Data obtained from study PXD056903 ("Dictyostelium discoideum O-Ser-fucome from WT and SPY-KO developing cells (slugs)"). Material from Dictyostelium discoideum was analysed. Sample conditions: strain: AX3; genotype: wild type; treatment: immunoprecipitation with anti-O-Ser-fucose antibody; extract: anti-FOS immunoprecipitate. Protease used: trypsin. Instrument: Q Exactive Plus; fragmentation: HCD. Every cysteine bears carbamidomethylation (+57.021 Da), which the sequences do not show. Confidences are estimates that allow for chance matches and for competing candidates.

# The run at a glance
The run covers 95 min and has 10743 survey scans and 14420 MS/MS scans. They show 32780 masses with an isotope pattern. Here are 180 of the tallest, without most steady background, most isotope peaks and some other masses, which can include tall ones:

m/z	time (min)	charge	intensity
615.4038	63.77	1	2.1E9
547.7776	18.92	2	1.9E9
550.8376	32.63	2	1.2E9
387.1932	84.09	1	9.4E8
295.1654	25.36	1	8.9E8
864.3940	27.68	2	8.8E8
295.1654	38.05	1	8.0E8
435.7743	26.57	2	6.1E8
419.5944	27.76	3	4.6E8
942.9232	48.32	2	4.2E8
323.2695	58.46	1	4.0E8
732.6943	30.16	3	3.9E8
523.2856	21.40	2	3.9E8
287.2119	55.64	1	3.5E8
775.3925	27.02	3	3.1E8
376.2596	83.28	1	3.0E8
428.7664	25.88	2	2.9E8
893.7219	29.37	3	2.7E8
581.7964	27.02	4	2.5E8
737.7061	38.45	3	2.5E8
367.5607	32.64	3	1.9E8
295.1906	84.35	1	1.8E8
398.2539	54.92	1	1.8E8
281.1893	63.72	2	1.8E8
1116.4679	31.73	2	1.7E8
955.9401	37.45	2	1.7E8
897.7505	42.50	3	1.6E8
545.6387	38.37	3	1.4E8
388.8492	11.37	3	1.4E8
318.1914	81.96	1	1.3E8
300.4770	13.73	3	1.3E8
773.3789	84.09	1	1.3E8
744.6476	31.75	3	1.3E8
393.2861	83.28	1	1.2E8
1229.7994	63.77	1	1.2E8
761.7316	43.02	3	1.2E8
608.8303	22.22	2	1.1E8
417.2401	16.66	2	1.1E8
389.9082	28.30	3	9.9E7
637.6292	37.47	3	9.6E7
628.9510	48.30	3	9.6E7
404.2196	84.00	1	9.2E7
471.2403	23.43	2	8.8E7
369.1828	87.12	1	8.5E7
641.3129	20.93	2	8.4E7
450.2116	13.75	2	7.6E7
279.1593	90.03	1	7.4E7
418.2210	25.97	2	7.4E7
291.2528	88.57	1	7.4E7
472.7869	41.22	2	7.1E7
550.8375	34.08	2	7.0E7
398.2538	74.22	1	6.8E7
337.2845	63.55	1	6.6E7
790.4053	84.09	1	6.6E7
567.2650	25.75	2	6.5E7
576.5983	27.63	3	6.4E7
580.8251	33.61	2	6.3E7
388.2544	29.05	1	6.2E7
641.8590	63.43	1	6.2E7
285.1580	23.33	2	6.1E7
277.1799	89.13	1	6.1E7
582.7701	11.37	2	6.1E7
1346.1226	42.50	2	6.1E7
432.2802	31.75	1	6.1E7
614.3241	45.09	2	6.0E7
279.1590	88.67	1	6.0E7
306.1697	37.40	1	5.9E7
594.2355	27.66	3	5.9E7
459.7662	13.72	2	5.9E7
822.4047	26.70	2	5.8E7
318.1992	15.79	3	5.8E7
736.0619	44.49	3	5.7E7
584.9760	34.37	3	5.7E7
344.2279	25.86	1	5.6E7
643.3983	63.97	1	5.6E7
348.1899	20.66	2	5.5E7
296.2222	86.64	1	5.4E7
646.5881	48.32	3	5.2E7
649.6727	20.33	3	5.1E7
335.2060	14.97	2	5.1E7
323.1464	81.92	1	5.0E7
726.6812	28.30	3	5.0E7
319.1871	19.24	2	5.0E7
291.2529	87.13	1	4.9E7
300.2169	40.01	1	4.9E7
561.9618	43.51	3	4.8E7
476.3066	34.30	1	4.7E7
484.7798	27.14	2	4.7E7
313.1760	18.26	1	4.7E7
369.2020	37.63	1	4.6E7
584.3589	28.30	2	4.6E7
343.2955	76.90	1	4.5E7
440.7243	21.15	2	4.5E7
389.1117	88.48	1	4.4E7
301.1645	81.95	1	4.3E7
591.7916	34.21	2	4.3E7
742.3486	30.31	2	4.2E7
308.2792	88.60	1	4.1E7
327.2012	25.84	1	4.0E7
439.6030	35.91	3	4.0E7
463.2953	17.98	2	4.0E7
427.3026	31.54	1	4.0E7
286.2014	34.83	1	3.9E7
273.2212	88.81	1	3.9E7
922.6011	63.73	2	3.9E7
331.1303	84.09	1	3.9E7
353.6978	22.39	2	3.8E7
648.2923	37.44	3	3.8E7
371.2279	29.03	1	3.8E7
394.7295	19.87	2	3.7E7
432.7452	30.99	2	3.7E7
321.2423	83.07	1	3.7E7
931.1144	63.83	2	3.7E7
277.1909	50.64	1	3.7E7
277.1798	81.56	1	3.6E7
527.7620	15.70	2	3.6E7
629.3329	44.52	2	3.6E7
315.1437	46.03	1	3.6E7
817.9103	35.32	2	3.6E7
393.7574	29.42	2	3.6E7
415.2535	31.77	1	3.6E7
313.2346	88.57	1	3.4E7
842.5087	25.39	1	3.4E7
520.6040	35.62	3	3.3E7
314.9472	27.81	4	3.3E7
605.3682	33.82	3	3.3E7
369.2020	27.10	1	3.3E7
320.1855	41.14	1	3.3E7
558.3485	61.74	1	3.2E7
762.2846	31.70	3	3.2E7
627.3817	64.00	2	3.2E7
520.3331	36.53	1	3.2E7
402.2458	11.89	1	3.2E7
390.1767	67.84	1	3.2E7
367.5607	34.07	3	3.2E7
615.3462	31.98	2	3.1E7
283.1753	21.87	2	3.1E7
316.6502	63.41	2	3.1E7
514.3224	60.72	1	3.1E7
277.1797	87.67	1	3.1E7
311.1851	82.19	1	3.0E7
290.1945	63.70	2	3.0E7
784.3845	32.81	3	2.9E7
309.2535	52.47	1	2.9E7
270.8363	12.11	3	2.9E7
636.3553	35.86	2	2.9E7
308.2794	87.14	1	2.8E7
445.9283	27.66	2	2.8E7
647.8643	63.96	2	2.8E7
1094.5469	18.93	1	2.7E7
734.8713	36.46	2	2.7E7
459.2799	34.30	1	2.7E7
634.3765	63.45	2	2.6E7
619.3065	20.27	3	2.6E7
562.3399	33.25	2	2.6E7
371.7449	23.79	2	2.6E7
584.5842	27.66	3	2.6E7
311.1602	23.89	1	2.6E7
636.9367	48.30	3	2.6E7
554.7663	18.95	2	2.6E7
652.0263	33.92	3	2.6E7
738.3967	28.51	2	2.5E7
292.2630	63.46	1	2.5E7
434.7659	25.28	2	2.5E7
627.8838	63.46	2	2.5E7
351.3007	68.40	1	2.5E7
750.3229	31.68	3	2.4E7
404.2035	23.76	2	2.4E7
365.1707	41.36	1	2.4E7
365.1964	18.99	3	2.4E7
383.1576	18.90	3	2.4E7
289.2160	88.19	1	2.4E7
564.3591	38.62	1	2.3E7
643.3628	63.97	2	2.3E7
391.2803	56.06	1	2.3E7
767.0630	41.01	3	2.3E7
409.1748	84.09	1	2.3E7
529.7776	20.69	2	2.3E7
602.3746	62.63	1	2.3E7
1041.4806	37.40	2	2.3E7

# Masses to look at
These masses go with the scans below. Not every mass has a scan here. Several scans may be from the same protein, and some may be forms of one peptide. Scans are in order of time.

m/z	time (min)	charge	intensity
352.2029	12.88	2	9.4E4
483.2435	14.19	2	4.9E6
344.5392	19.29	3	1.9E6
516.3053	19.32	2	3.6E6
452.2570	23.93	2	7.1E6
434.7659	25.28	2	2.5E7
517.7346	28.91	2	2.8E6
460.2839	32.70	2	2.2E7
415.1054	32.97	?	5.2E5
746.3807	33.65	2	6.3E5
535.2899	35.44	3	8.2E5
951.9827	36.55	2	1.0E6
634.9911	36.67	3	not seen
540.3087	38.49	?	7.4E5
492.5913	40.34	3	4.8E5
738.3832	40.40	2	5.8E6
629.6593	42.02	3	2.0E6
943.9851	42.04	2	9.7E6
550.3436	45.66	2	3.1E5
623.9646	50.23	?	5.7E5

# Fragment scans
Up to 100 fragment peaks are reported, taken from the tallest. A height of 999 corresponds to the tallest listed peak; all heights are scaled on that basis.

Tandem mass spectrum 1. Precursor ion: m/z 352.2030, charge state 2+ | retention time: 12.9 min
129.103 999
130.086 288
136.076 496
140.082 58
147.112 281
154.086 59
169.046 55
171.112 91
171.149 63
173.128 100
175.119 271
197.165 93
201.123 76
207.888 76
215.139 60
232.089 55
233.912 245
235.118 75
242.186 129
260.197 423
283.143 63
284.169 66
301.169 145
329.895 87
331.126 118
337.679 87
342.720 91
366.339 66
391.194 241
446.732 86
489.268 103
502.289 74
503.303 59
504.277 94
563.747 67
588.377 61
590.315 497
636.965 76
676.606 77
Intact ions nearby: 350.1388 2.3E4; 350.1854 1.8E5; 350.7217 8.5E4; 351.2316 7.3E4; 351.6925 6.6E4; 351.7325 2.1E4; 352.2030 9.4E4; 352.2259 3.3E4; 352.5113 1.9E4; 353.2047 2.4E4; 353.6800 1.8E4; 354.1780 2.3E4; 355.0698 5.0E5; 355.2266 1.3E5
Ions assigned: no assignments
Proposed peptides: none found

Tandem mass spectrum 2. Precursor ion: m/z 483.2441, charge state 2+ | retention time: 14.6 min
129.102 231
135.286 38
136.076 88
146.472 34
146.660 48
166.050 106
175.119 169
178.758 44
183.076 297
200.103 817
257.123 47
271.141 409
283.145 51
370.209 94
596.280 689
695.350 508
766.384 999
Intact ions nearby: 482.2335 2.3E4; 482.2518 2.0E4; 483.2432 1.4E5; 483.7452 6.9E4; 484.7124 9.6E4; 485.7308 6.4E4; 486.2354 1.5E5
Ions assigned:
- y1 +R, 175.119
- y5, 596.280
- y6 +V, 695.350
- y7 +A, 766.384
- b2 +AQ, 200.103
- b3 +A, 271.141
- b4 +V, 370.209
- b2-NH3, 183.076
- imm. Y, 136.076
Proposed peptides:
- AQAVGSNYR | 0.99

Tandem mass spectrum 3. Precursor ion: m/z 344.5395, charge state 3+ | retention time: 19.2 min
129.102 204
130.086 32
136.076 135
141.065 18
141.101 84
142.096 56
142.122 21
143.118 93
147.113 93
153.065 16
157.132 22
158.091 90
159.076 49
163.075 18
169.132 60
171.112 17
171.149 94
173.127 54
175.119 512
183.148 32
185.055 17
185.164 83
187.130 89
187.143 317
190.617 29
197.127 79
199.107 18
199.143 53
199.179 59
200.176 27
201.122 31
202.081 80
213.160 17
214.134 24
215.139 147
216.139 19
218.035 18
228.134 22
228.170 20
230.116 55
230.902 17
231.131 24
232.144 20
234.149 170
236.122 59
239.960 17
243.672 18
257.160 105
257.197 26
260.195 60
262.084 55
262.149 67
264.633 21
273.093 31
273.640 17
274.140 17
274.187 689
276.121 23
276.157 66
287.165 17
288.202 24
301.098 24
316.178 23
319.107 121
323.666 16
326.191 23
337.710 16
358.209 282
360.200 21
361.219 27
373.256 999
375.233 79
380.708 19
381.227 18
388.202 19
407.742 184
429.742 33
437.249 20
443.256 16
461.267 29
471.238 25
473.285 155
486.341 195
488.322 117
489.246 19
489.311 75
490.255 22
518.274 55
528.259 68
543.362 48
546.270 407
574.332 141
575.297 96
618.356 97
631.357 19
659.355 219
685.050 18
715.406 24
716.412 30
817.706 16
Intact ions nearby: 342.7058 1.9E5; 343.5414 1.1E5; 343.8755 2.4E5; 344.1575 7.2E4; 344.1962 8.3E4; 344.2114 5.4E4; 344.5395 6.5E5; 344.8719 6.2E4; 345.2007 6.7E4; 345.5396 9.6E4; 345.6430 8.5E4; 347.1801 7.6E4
Ions assigned:
- y1 +R, 175.119
- y2 +V, 274.187
- y3 +V, 373.256
- y3^2+, 187.130
- y4 +L, 486.341
- y4^2+, 243.672
- y5 +G, 543.362
- b2 +KV, 228.170
- b3 +C, 388.202
- b4 +T, 489.246
- b5 +G, 546.270
- b5^2+, 273.640
- b6 +L, 659.355
- y1-NH3, 158.091
- y2-NH3, 257.160
- y8-H2O^2+, 443.256
- b4-H2O, 471.238
- b4-H2O^2+, 236.122
- b5-H2O, 528.259
- b5-H2O^2+, 264.633
- a2, 200.176
- a5, 518.274
- a6, 631.357
- internal-TG-H2O, 141.065
- internal-GL-CO, 143.118
- internal-TG, 159.076
- internal-GL, 171.112
- internal-VV-CO, 171.149
- internal-LV-CO, 185.164
- internal-VV, 199.143
- internal-LV, 213.160
- internal-CT, 262.084
- internal-CTG-H2O, 301.098
- internal-CTG, 319.107
Proposed peptides:
- KVCTGLVVR | 0.99

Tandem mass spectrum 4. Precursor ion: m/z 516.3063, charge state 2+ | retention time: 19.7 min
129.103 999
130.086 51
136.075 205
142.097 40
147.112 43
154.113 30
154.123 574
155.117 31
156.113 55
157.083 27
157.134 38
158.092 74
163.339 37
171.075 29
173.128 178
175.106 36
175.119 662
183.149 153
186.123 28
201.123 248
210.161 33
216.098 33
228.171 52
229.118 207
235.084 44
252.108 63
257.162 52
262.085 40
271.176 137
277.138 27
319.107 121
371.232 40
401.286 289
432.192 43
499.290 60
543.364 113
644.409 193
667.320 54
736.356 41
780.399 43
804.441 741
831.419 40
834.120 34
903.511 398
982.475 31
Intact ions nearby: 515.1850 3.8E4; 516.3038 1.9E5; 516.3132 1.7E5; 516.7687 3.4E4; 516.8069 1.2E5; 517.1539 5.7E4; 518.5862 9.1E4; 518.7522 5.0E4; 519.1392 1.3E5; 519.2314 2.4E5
Same neutral mass as scan 3, at another charge and at about the same time. The peaks in common include scan 3's b2, y1 and y5.
Ions assigned:
- y1 +R, 175.119
- y5, 543.364
- y6 +T, 644.409
- y7 +C, 804.441
- y8 +V, 903.511
- b2 +KV, 228.171
- y1-NH3, 158.092
- y2-NH3, 257.162
- b2-H2O, 210.161
- internal-CTG, 319.107
- internal-TGLV, 371.232
- internal-CTGL, 432.192
Proposed peptides:
- KVCTGLVVR | 0.99

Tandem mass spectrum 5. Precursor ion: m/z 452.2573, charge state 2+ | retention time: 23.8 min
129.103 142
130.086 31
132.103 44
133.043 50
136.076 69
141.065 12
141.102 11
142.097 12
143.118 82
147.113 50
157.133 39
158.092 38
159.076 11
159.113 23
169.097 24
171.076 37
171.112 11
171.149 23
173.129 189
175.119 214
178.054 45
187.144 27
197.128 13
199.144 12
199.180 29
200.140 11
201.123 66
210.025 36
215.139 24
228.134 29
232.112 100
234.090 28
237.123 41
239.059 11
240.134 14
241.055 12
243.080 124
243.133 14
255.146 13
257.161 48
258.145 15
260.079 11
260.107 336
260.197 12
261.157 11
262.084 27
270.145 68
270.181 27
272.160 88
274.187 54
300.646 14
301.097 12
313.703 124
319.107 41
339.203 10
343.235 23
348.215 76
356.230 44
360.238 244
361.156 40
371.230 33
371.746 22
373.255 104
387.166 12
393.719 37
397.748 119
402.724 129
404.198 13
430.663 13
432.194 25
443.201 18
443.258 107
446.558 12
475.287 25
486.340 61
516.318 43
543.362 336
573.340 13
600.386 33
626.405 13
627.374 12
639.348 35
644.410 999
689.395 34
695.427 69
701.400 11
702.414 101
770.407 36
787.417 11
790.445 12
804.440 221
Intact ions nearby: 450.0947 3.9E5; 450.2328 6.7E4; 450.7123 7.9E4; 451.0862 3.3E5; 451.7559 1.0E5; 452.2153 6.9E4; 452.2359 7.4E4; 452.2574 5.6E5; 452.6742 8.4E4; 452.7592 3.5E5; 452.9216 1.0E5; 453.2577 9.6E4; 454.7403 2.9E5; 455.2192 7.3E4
Against scan 3, the neutral mass is about 128.10 Da lighter. Shared peaks include that scan's y1, y2, y3, y4 and y5. Shifted by that mass: scan 3's b3 to 260.107 (b2 here), b4 to 361.156 (b3 here).
Ions assigned:
- y1 +R, 175.119
- y2 +V, 274.187
- y3 +V, 373.255
- y4 +L, 486.340
- y5 +G, 543.362
- y6 +T, 644.410
- y7 +C, 804.440
- y7^2+, 402.724
- b2 +VC, 260.107
- b3 +T, 361.156
- y1-NH3, 158.092
- y2-NH3, 257.161
- y3-NH3, 356.230
- y6-H2O, 626.405
- y6-H2O^2+, 313.703
- y7-NH3, 787.417
- y7-H2O^2+, 393.719
- a2, 232.112
- internal-TG-H2O, 141.065
- internal-GL-CO, 143.118
- internal-TG, 159.076
- internal-GL, 171.112
- internal-VV-CO, 171.149
- internal-VV, 199.144
- internal-CT-CO, 234.090
- internal-CT, 262.084
- internal-GLV, 270.181
- internal-TGL, 272.160
- internal-CTG-H2O, 301.097
- internal-CTG, 319.107
- internal-TGLV, 371.230
- internal-CTGL, 432.194
- imm. C(cam), 133.043
Proposed peptides:
- VCTGLVVR | 0.99

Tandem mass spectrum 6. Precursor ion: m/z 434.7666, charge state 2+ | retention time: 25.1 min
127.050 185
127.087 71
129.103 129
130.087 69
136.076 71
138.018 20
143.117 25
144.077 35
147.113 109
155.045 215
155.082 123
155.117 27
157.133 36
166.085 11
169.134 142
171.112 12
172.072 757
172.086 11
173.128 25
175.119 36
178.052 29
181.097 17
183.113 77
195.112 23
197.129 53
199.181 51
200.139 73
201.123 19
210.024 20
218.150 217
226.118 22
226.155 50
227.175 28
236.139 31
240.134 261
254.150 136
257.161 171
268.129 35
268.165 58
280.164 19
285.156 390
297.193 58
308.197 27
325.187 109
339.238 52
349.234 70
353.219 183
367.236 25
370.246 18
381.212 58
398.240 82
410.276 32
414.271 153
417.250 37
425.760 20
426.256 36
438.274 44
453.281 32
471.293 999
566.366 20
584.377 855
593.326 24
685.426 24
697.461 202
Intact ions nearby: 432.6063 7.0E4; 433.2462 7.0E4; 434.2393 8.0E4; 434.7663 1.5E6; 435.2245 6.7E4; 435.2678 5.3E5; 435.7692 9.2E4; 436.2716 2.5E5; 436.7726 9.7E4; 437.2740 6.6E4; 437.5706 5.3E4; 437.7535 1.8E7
Ions assigned:
- y1 +K, 147.113
- y2 +A, 218.150
- y4 +PV, 414.271
- y5 +G, 471.293
- y6 +L, 584.377
- y7 +I, 697.461
- y7^2+, 349.234
- b2 +GN, 172.072
- b3 +I, 285.156
- b4 +L, 398.240
- y1-H2O, 129.103
- y1-NH3, 130.087
- y2-H2O, 200.139
- y2-NH3, 201.123
- b2-NH3, 155.045
- b3-NH3, 268.129
- b4-NH3, 381.212
- a2, 144.077
- a3, 257.161
- a4, 370.246
- prec-H2O^2+, 425.760
- prec-NH3^2+, 426.256
- internal-GP-CO, 127.087
- internal-LG-CO, 143.117
- internal-GP, 155.082
- internal-PV-CO, 169.134
- internal-LG, 171.112
- internal-PV, 197.129
- internal-IL-CO, 199.181
- internal-IL, 227.175
- internal-GPV, 254.150
- internal-LGP, 268.165
- internal-GPVA, 325.187
- internal-LGPV, 367.236
Proposed peptides:
- GNILGPVAK | 0.99

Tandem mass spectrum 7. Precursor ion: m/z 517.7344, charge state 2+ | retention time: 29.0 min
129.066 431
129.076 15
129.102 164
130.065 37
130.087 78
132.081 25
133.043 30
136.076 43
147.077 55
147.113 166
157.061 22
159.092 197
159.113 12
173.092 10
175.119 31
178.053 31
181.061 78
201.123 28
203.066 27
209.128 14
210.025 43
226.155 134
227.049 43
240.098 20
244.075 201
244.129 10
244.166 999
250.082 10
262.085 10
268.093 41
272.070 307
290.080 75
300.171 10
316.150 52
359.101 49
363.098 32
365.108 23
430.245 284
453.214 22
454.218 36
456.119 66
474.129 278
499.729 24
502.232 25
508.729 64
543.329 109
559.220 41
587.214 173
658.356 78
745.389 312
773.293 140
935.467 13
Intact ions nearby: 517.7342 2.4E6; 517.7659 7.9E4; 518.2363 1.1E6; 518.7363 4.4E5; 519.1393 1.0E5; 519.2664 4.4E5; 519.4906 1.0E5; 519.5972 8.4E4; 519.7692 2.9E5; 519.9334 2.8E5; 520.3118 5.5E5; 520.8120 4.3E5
Ions assigned:
- y1 +K, 147.113
- y2 +P, 244.166
- y3 +W, 430.245
- y4 +L, 543.329
- y5 +D, 658.356
- y6 +S, 745.389
- y7^2+ +C, 453.214
- b2 +EC, 290.080
- y1-H2O, 129.102
- y1-NH3, 130.087
- y2-H2O, 226.155
- b2-H2O, 272.070
- b3-H2O, 359.101
- b4-H2O, 474.129
- b5-H2O, 587.214
- b6-H2O, 773.293
- a2, 262.085
- prec-H2O^2+, 508.729
- internal-SD, 203.066
- internal-LW, 300.171
- internal-SDL, 316.150
- internal-CSD, 363.098
- internal-SDLW, 502.232
- imm. C(cam), 133.043
- imm. W, 159.092
Proposed peptides:
- ECSDLWPK | 0.99

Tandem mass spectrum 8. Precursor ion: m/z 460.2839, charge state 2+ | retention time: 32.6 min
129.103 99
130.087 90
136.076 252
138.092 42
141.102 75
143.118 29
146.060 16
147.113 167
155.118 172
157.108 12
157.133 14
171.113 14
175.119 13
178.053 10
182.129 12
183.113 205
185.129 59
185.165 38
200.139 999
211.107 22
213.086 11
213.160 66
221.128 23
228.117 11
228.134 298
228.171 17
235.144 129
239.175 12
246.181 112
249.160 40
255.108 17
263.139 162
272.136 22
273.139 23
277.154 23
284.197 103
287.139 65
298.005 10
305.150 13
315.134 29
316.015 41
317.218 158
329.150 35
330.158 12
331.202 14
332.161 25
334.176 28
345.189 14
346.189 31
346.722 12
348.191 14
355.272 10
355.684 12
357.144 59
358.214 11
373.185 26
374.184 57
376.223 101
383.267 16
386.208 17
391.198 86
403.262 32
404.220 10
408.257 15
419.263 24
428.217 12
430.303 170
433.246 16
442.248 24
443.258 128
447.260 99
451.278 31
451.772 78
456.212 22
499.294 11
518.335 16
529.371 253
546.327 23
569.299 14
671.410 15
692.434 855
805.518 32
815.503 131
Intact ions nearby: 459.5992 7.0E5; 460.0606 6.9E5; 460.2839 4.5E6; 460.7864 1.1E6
Ions assigned:
- y1 +K, 147.113
- y2 +V, 246.181
- y3 +A, 317.218
- y4 +I, 430.303
- y5 +V, 529.371
- y6 +Y, 692.434
- y6^2+, 346.722
- y7 +L, 805.518
- y7^2+, 403.262
- b2 +NL, 228.134
- b3 +Y, 391.198
- y1-H2O, 129.103
- y1-NH3, 130.087
- y2-H2O, 228.171
- b2-NH3, 211.107
- b3-H2O, 373.185
- a2, 200.139
- prec-H2O^2+, 451.278
- prec-NH3^2+, 451.772
- internal-AV-CO, 143.118
- internal-IA-CO, 157.133
- internal-AV, 171.113
- internal-IA, 185.129
- internal-VI-CO, 185.165
- internal-VI, 213.160
- internal-YV-CO, 235.144
- internal-LY-CO, 249.160
- internal-YV, 263.139
- internal-LY, 277.154
- internal-VIA, 284.197
- internal-LYV, 376.223
- internal-VIAV, 383.267
- internal-YVIA, 447.260
- imm. Y, 136.076
Proposed peptides:
- NLYVIAVK | 0.99

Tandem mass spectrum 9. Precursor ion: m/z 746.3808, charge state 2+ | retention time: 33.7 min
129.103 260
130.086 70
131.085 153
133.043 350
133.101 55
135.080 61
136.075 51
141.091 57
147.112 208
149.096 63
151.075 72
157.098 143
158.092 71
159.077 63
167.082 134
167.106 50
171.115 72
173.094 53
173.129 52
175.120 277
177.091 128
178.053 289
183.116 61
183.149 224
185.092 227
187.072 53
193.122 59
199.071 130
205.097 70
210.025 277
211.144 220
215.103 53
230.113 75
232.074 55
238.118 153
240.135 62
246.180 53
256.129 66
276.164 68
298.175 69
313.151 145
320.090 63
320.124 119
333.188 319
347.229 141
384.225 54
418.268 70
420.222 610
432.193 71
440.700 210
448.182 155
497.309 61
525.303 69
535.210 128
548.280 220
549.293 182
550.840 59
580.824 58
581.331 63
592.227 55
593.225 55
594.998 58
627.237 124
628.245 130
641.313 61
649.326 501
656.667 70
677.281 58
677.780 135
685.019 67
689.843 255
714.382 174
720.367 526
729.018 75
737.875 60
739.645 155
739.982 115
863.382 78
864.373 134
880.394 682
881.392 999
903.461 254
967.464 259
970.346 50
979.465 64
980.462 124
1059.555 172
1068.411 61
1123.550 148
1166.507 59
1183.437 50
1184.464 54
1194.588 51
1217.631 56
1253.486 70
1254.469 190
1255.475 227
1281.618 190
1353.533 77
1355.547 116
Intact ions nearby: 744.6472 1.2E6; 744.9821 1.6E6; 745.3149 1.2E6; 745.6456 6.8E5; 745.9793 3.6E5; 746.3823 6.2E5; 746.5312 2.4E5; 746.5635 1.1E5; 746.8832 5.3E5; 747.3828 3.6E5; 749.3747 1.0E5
Ions assigned:
- y1 +K, 147.112
- y2 +V, 246.180
- y3 +T, 347.229
- y4 +A, 418.268
- y9, 967.464
- y11 +GV, 1123.550
- y12 +A, 1194.588
- y13 +S, 1281.618
- y13^2+, 641.313
- y14^2+ +P, 689.843
- b2 +LP, 211.144
- b3 +S, 298.175
- b6 +AGV, 525.303
- y1-H2O, 129.103
- y1-NH3, 130.086
- y9-CH4SO, 903.461
- y11-CH4SO, 1059.555
- a2, 183.149
- a6, 497.309
- prec-CH4SO^2+, 714.382
- prec-NH3^2+, 737.875
Proposed peptides:
- LPSAGVGDM[Oxidation]VMATVK | 0.50
- LPSAGVGDMVM[Oxidation]ATVK | 0.40
The doubt is over which residue is modified.

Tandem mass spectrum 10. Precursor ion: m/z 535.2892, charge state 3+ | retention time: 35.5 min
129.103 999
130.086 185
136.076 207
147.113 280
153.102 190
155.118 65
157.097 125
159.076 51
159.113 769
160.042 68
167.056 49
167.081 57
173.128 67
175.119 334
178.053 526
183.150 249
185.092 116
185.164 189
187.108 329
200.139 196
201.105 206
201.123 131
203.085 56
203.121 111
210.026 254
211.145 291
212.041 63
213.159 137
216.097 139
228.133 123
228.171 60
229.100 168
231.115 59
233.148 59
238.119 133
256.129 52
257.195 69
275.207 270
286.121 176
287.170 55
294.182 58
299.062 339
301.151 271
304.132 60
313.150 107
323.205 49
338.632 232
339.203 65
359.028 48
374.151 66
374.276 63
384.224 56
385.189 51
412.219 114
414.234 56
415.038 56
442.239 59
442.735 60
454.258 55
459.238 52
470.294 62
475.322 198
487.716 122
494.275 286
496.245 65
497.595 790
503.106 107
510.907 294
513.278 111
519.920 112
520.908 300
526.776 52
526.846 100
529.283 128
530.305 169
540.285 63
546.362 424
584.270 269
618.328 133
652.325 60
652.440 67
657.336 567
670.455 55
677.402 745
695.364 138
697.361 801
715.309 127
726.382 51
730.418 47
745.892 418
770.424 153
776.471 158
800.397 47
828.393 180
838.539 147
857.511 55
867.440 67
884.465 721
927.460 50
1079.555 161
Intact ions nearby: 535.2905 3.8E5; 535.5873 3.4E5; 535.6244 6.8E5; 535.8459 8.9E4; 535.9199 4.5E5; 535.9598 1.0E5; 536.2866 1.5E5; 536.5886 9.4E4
Ions assigned:
- y1 +K, 147.113
- y2 +K, 275.207
- y3 +V, 374.276
- y4 +T, 475.322
- y5 +A, 546.362
- y6 +M, 677.402
- y6^2+, 339.203
- y7 +V, 776.471
- y8^2+ +M, 454.258
- y10 +GD, 1079.555
- y10^2+, 540.285
- y12^2+ +GV, 618.328
- y15^2+ +PSA, 745.892
- y15^3+, 497.595
- b2 +LP, 211.145
- b9, 828.393
- b10 +V, 927.460
- y1-H2O, 129.103
- y1-NH3, 130.086
- y2-H2O, 257.195
- a2, 183.150
- a9, 800.397
- prec-H2O^3+, 529.283
- internal-SAG, 216.097
- internal-AGV, 228.133
- internal-PSA-H2O, 238.119
- internal-PSA, 256.129
- internal-MAT-H2O, 286.121
- internal-MAT, 304.132
- internal-PSAG, 313.150
- internal-PSAGV, 412.219
Proposed peptides:
- LPSAGVGDMVMATVKK | 0.99

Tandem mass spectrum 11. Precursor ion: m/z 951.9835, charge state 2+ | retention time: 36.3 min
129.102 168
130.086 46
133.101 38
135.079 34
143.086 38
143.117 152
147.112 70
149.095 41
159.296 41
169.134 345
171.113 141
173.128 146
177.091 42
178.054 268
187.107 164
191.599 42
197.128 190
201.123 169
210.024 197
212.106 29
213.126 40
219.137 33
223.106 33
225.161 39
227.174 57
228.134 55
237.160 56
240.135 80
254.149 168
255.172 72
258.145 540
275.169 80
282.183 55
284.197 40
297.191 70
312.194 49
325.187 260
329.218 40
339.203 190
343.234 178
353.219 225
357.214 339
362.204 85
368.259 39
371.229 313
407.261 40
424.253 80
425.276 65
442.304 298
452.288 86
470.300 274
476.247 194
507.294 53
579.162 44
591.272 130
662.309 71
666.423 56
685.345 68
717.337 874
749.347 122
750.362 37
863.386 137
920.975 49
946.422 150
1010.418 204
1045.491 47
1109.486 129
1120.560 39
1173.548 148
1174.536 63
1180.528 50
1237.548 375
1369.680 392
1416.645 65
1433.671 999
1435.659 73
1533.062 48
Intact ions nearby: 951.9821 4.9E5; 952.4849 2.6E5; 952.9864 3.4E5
Ions assigned:
- y1 +K, 147.112
- y3 +GA, 275.169
- y4 +S, 362.204
- y5 +N, 476.247
- y6 +D, 591.272
- y7 +A, 662.309
- y8 +S, 749.347
- y9 +N, 863.386
- y10 +M[Oxidation], 1010.418
- y11 +V, 1109.486
- y12 +A, 1180.528
- y13 +G, 1237.548
- y15 +PV, 1433.671
- y15^2+, 717.337
- b2 +VS, 187.107
- b4 +LG, 357.214
- b5 +L, 470.300
- b7 +PV, 666.423
- y1-H2O, 129.102
- y1-NH3, 130.086
- y2-NH3, 201.123
- y3-NH3, 258.145
- y10-CH4SO, 946.422
- y11-CH4SO, 1045.491
- y13-CH4SO, 1173.548
- y15-CH4SO, 1369.680
- y15-NH3, 1416.645
- b3-H2O, 282.183
- b4-H2O, 339.203
- b5-H2O, 452.288
- a4, 329.218
- a5, 442.304
- internal-LG-CO, 143.117
- internal-PV-CO, 169.134
- internal-LG, 171.113
- internal-PV, 197.128
- internal-VGA, 228.134
- internal-PVG, 254.149
- internal-LGL, 284.197
- internal-PVGA, 325.187
- internal-SLGL, 371.229
- internal-PVGAV, 424.253
Proposed peptides:
- VSLGLPVGAVM[Oxidation]NSADNSGAK | 0.99

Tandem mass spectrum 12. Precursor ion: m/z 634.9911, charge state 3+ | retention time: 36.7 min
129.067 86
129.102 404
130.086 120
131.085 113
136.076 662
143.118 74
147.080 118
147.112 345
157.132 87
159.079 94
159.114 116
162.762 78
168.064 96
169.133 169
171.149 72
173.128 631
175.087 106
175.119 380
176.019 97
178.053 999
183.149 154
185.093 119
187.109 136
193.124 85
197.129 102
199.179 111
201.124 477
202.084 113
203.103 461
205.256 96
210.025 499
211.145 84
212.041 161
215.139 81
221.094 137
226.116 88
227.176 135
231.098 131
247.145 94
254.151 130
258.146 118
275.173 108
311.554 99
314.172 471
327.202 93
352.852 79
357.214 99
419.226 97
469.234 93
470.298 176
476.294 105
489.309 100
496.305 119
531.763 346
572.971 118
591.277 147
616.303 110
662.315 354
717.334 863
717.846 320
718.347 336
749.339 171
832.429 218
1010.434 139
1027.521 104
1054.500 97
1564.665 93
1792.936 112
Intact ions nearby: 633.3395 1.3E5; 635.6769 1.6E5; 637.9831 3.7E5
The same neutral mass as scan 11, at another charge and at about the same time. Shared peaks include that scan's b5, y1, y3, y6, y7, y8, y10 and y15^2+.
Ions assigned:
- y1 +K, 147.112
- y3 +GA, 275.173
- y6 +DNS, 591.277
- y7 +A, 662.315
- y8 +S, 749.339
- y10 +M[Oxidation]N, 1010.434
- y15^2+, 717.334
- b2 +VS, 187.109
- b4 +LG, 357.214
- b5 +L, 470.298
- y1-H2O, 129.102
- y1-NH3, 130.086
- y2-NH3, 201.124
- y3-NH3, 258.146
- a2, 159.114
- internal-PVG, 254.151
- internal-VGAV, 327.202
Proposed peptides:
- VSLGLPVGAVM[Oxidation]NSADNSGAK | 0.90

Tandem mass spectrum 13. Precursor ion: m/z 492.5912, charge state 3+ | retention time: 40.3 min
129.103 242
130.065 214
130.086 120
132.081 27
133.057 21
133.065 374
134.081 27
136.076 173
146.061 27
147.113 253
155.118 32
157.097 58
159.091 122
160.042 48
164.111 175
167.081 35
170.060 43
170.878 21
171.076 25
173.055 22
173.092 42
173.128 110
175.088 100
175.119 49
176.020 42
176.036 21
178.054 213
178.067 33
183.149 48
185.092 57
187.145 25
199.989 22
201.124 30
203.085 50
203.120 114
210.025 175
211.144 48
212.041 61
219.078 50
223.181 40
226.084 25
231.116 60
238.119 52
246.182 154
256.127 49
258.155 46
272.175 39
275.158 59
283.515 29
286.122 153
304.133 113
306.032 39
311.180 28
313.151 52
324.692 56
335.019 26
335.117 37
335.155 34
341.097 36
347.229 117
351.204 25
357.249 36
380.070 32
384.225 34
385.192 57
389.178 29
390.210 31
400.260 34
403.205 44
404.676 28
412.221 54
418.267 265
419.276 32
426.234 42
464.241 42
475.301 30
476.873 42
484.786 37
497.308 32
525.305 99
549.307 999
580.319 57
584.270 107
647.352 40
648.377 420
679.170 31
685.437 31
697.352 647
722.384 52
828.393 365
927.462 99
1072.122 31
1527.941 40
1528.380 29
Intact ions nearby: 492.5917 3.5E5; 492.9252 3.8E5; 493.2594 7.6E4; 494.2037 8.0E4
Against scan 10, this peptide measures about 128.09 Da lighter. Recurring here: scan 10's b2, b9, b10 and y1. Moved by the same mass, divided by the ion's charge: that scan's y3 to 246.182 (y2 here), y4 to 347.229 (y3 here), y5 to 418.267 (y4 here), y6 to 549.307 (y5 here), y6^2+ to 275.158 (y5^2+ here).
Ions assigned:
- y1 +K, 147.113
- y2 +V, 246.182
- y3 +T, 347.229
- y4 +A, 418.267
- y5 +M, 549.307
- y5^2+, 275.158
- y6 +V, 648.377
- y6^2+, 324.692
- y7^2+ +M, 390.210
- b2 +LP, 211.144
- b5 +SAG, 426.234
- b6 +V, 525.305
- b8 +GD, 697.352
- b9 +M, 828.393
- b10 +V, 927.462
- y1-H2O, 129.103
- y1-NH3, 130.086
- y4-H2O, 400.260
- y4-NH3^2+, 201.124
- b4-H2O, 351.204
- a2, 183.149
- a6, 497.308
- internal-GV, 157.097
- internal-PS-H2O, 167.081
- internal-GD, 173.055
- internal-AT, 173.092
- internal-PS, 185.092
- internal-MA, 203.085
- internal-MV-CO, 203.120
- internal-MV, 231.116
- internal-PSA-H2O, 238.119
- internal-PSA, 256.127
- internal-MAT-H2O, 286.122
- internal-MAT, 304.133
- internal-PSAG, 313.151
- internal-PSAGV, 412.221
Proposed peptides:
- LPSAGVGDMVMATVK | 0.99

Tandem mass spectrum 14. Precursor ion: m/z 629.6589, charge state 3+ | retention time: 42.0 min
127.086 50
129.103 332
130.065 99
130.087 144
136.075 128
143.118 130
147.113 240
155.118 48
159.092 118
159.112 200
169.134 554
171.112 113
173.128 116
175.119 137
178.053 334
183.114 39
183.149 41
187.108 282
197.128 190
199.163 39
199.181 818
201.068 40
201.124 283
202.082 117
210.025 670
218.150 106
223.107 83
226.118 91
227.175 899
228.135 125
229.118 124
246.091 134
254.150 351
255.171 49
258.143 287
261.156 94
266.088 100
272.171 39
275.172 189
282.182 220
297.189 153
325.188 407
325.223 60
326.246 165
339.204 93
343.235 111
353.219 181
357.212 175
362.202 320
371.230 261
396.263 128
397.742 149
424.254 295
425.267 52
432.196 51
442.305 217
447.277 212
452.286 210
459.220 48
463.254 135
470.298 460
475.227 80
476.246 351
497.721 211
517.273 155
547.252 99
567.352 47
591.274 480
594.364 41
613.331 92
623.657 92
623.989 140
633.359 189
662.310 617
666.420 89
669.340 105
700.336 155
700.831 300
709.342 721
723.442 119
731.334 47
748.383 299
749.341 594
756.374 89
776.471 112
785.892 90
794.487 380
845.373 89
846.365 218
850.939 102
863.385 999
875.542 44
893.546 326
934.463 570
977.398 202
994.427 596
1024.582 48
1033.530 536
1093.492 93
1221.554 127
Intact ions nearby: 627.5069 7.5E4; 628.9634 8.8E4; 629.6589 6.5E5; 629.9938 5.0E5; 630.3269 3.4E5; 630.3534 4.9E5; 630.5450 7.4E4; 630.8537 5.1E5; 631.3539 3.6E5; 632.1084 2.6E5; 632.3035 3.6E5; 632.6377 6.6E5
Compared with scan 12, this peptide measures about 16.00 Da lighter. Shared peaks include scan 12's b2, b4, b5, y1, y3, y6, y7 and y8. Moved by the same mass, divided by the ion's charge: that scan's y10 to 994.427, y15^2+ to 709.342.
Ions assigned:
- y1 +K, 147.113
- y2 +A, 218.150
- y3 +G, 275.172
- y4 +S, 362.202
- y5 +N, 476.246
- y6 +D, 591.274
- y7 +A, 662.310
- y8 +S, 749.341
- y9 +N, 863.385
- y9^2+, 432.196
- y10 +M, 994.427
- y10^2+, 497.721
- y11 +V, 1093.492
- y11^2+, 547.252
- y13 +GA, 1221.554
- y15^2+ +PV, 709.342
- y18^2+ +LGL, 850.939
- b2 +VS, 187.108
- b4 +LG, 357.212
- b5 +L, 470.298
- b6 +P, 567.352
- b7 +V, 666.420
- b8 +G, 723.442
- b10 +AV, 893.546
- b11 +M, 1024.582
- y1-H2O, 129.103
- y1-NH3, 130.087
- y2-NH3, 201.124
- y3-NH3, 258.143
- y5-NH3, 459.220
- y8-H2O, 731.334
- y9-H2O, 845.373
- y9-NH3, 846.365
- y10-NH3, 977.398
- y15-H2O^2+, 700.336
- y15-NH3^2+, 700.831
- b3-H2O, 282.182
- b4-H2O, 339.204
- b5-H2O, 452.286
- b9-H2O, 776.471
- b10-H2O, 875.542
- a2, 159.112
- a5, 442.305
- prec-H2O^3+, 623.657
- prec-NH3^3+, 623.989
- internal-LG-CO, 143.118
- internal-PV-CO, 169.134
- internal-LG, 171.112
- internal-PV, 197.128
- internal-NS, 202.082
- internal-VGA, 228.135
- internal-MN, 246.091
- internal-PVG, 254.150
- internal-PVGA, 325.188
- internal-SLGL, 371.230
- internal-PVGAV, 424.254
Proposed peptides:
- VSLGLPVGAVMNSADNSGAK | 0.99
Probable second peptide in the scan: LLVWDGLTTNK [z=2] - b2 227.175, y2 261.156, b3 326.246, y4 463.254, y6 633.359, y7 748.383, y8 934.463, y9 1033.530

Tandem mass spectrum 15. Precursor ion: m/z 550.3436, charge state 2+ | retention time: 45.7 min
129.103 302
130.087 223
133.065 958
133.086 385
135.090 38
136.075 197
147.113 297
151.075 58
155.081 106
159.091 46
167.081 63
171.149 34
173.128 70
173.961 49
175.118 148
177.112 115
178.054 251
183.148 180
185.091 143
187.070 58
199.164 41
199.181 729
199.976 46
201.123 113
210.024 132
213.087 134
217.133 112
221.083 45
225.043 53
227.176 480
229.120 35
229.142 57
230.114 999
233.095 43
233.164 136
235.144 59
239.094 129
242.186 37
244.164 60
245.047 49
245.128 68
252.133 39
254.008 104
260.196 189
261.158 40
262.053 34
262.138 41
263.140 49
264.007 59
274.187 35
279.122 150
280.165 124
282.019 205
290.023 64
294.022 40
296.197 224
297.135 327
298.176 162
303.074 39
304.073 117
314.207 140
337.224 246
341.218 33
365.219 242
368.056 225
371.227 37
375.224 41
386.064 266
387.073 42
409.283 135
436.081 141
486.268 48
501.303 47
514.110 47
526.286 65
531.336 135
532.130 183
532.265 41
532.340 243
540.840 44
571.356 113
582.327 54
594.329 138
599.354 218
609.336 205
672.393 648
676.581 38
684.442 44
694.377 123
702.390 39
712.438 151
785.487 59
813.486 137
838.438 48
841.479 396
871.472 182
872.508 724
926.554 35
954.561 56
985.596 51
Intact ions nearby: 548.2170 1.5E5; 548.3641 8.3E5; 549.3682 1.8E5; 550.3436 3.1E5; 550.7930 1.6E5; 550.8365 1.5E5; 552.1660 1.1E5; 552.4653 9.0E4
Ions assigned:
- y1 +K, 147.113
- y2 +D, 262.138
- y3 +L, 375.224
- y6 +PSL, 672.393
- y8 +SI, 872.508
- y9 +L, 985.596
- b2 +LL, 227.176
- b3 +S, 314.207
- y1-H2O, 129.103
- y1-NH3, 130.087
- b3-H2O, 296.197
- b4-H2O, 409.283
- a2, 199.181
- prec-H2O^2+, 540.840
- internal-SIP-H2O, 280.165
- internal-SIP, 298.176
- internal-PSLLD, 526.286
Proposed peptides:
- LLSIPSLLDK isolated at M+1 | 0.99

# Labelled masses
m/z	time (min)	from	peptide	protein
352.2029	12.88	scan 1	unassigned	-
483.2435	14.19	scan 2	AQAVGSNYR	rpl23
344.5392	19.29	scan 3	KVCTGLVVR	rpl23
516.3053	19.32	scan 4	KVCTGLVVR	rpl23
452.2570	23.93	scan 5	VCTGLVVR	rpl23
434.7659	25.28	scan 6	GNILGPVAK	rpl23
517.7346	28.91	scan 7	ECSDLWPK	rpl23
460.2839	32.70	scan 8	NLYVIAVK	rpl23
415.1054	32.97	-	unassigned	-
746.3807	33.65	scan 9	LPSAGVGDM[Oxidation]VMATVK (site uncertain)	rpl23
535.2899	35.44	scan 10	LPSAGVGDMVMATVKK	rpl23
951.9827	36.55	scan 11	VSLGLPVGAVM[Oxidation]NSADNSGAK	rpl23
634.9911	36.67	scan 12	VSLGLPVGAVM[Oxidation]NSADNSGAK	rpl23
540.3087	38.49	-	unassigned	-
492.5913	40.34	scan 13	LPSAGVGDMVMATVK	rpl23
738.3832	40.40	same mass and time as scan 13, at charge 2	LPSAGVGDMVMATVK	rpl23
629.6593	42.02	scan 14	VSLGLPVGAVMNSADNSGAK	rpl23
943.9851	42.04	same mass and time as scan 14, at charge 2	VSLGLPVGAVMNSADNSGAK	rpl23
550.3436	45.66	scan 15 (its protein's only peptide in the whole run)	LLSIPSLLDK isolated at M+1	arsA (rests on one peptide)
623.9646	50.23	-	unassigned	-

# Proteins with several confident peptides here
- Scans 2, 3, 4, 5, 6, 7, 8, 9, 10, 11, 12, 13 and 14: 9 peptides of Large ribosomal subunit protein uL14 (rpl23, Q54G86). These scans cover residues 4-40, 49-64, 72-80 and 111-127 of its 136 residues.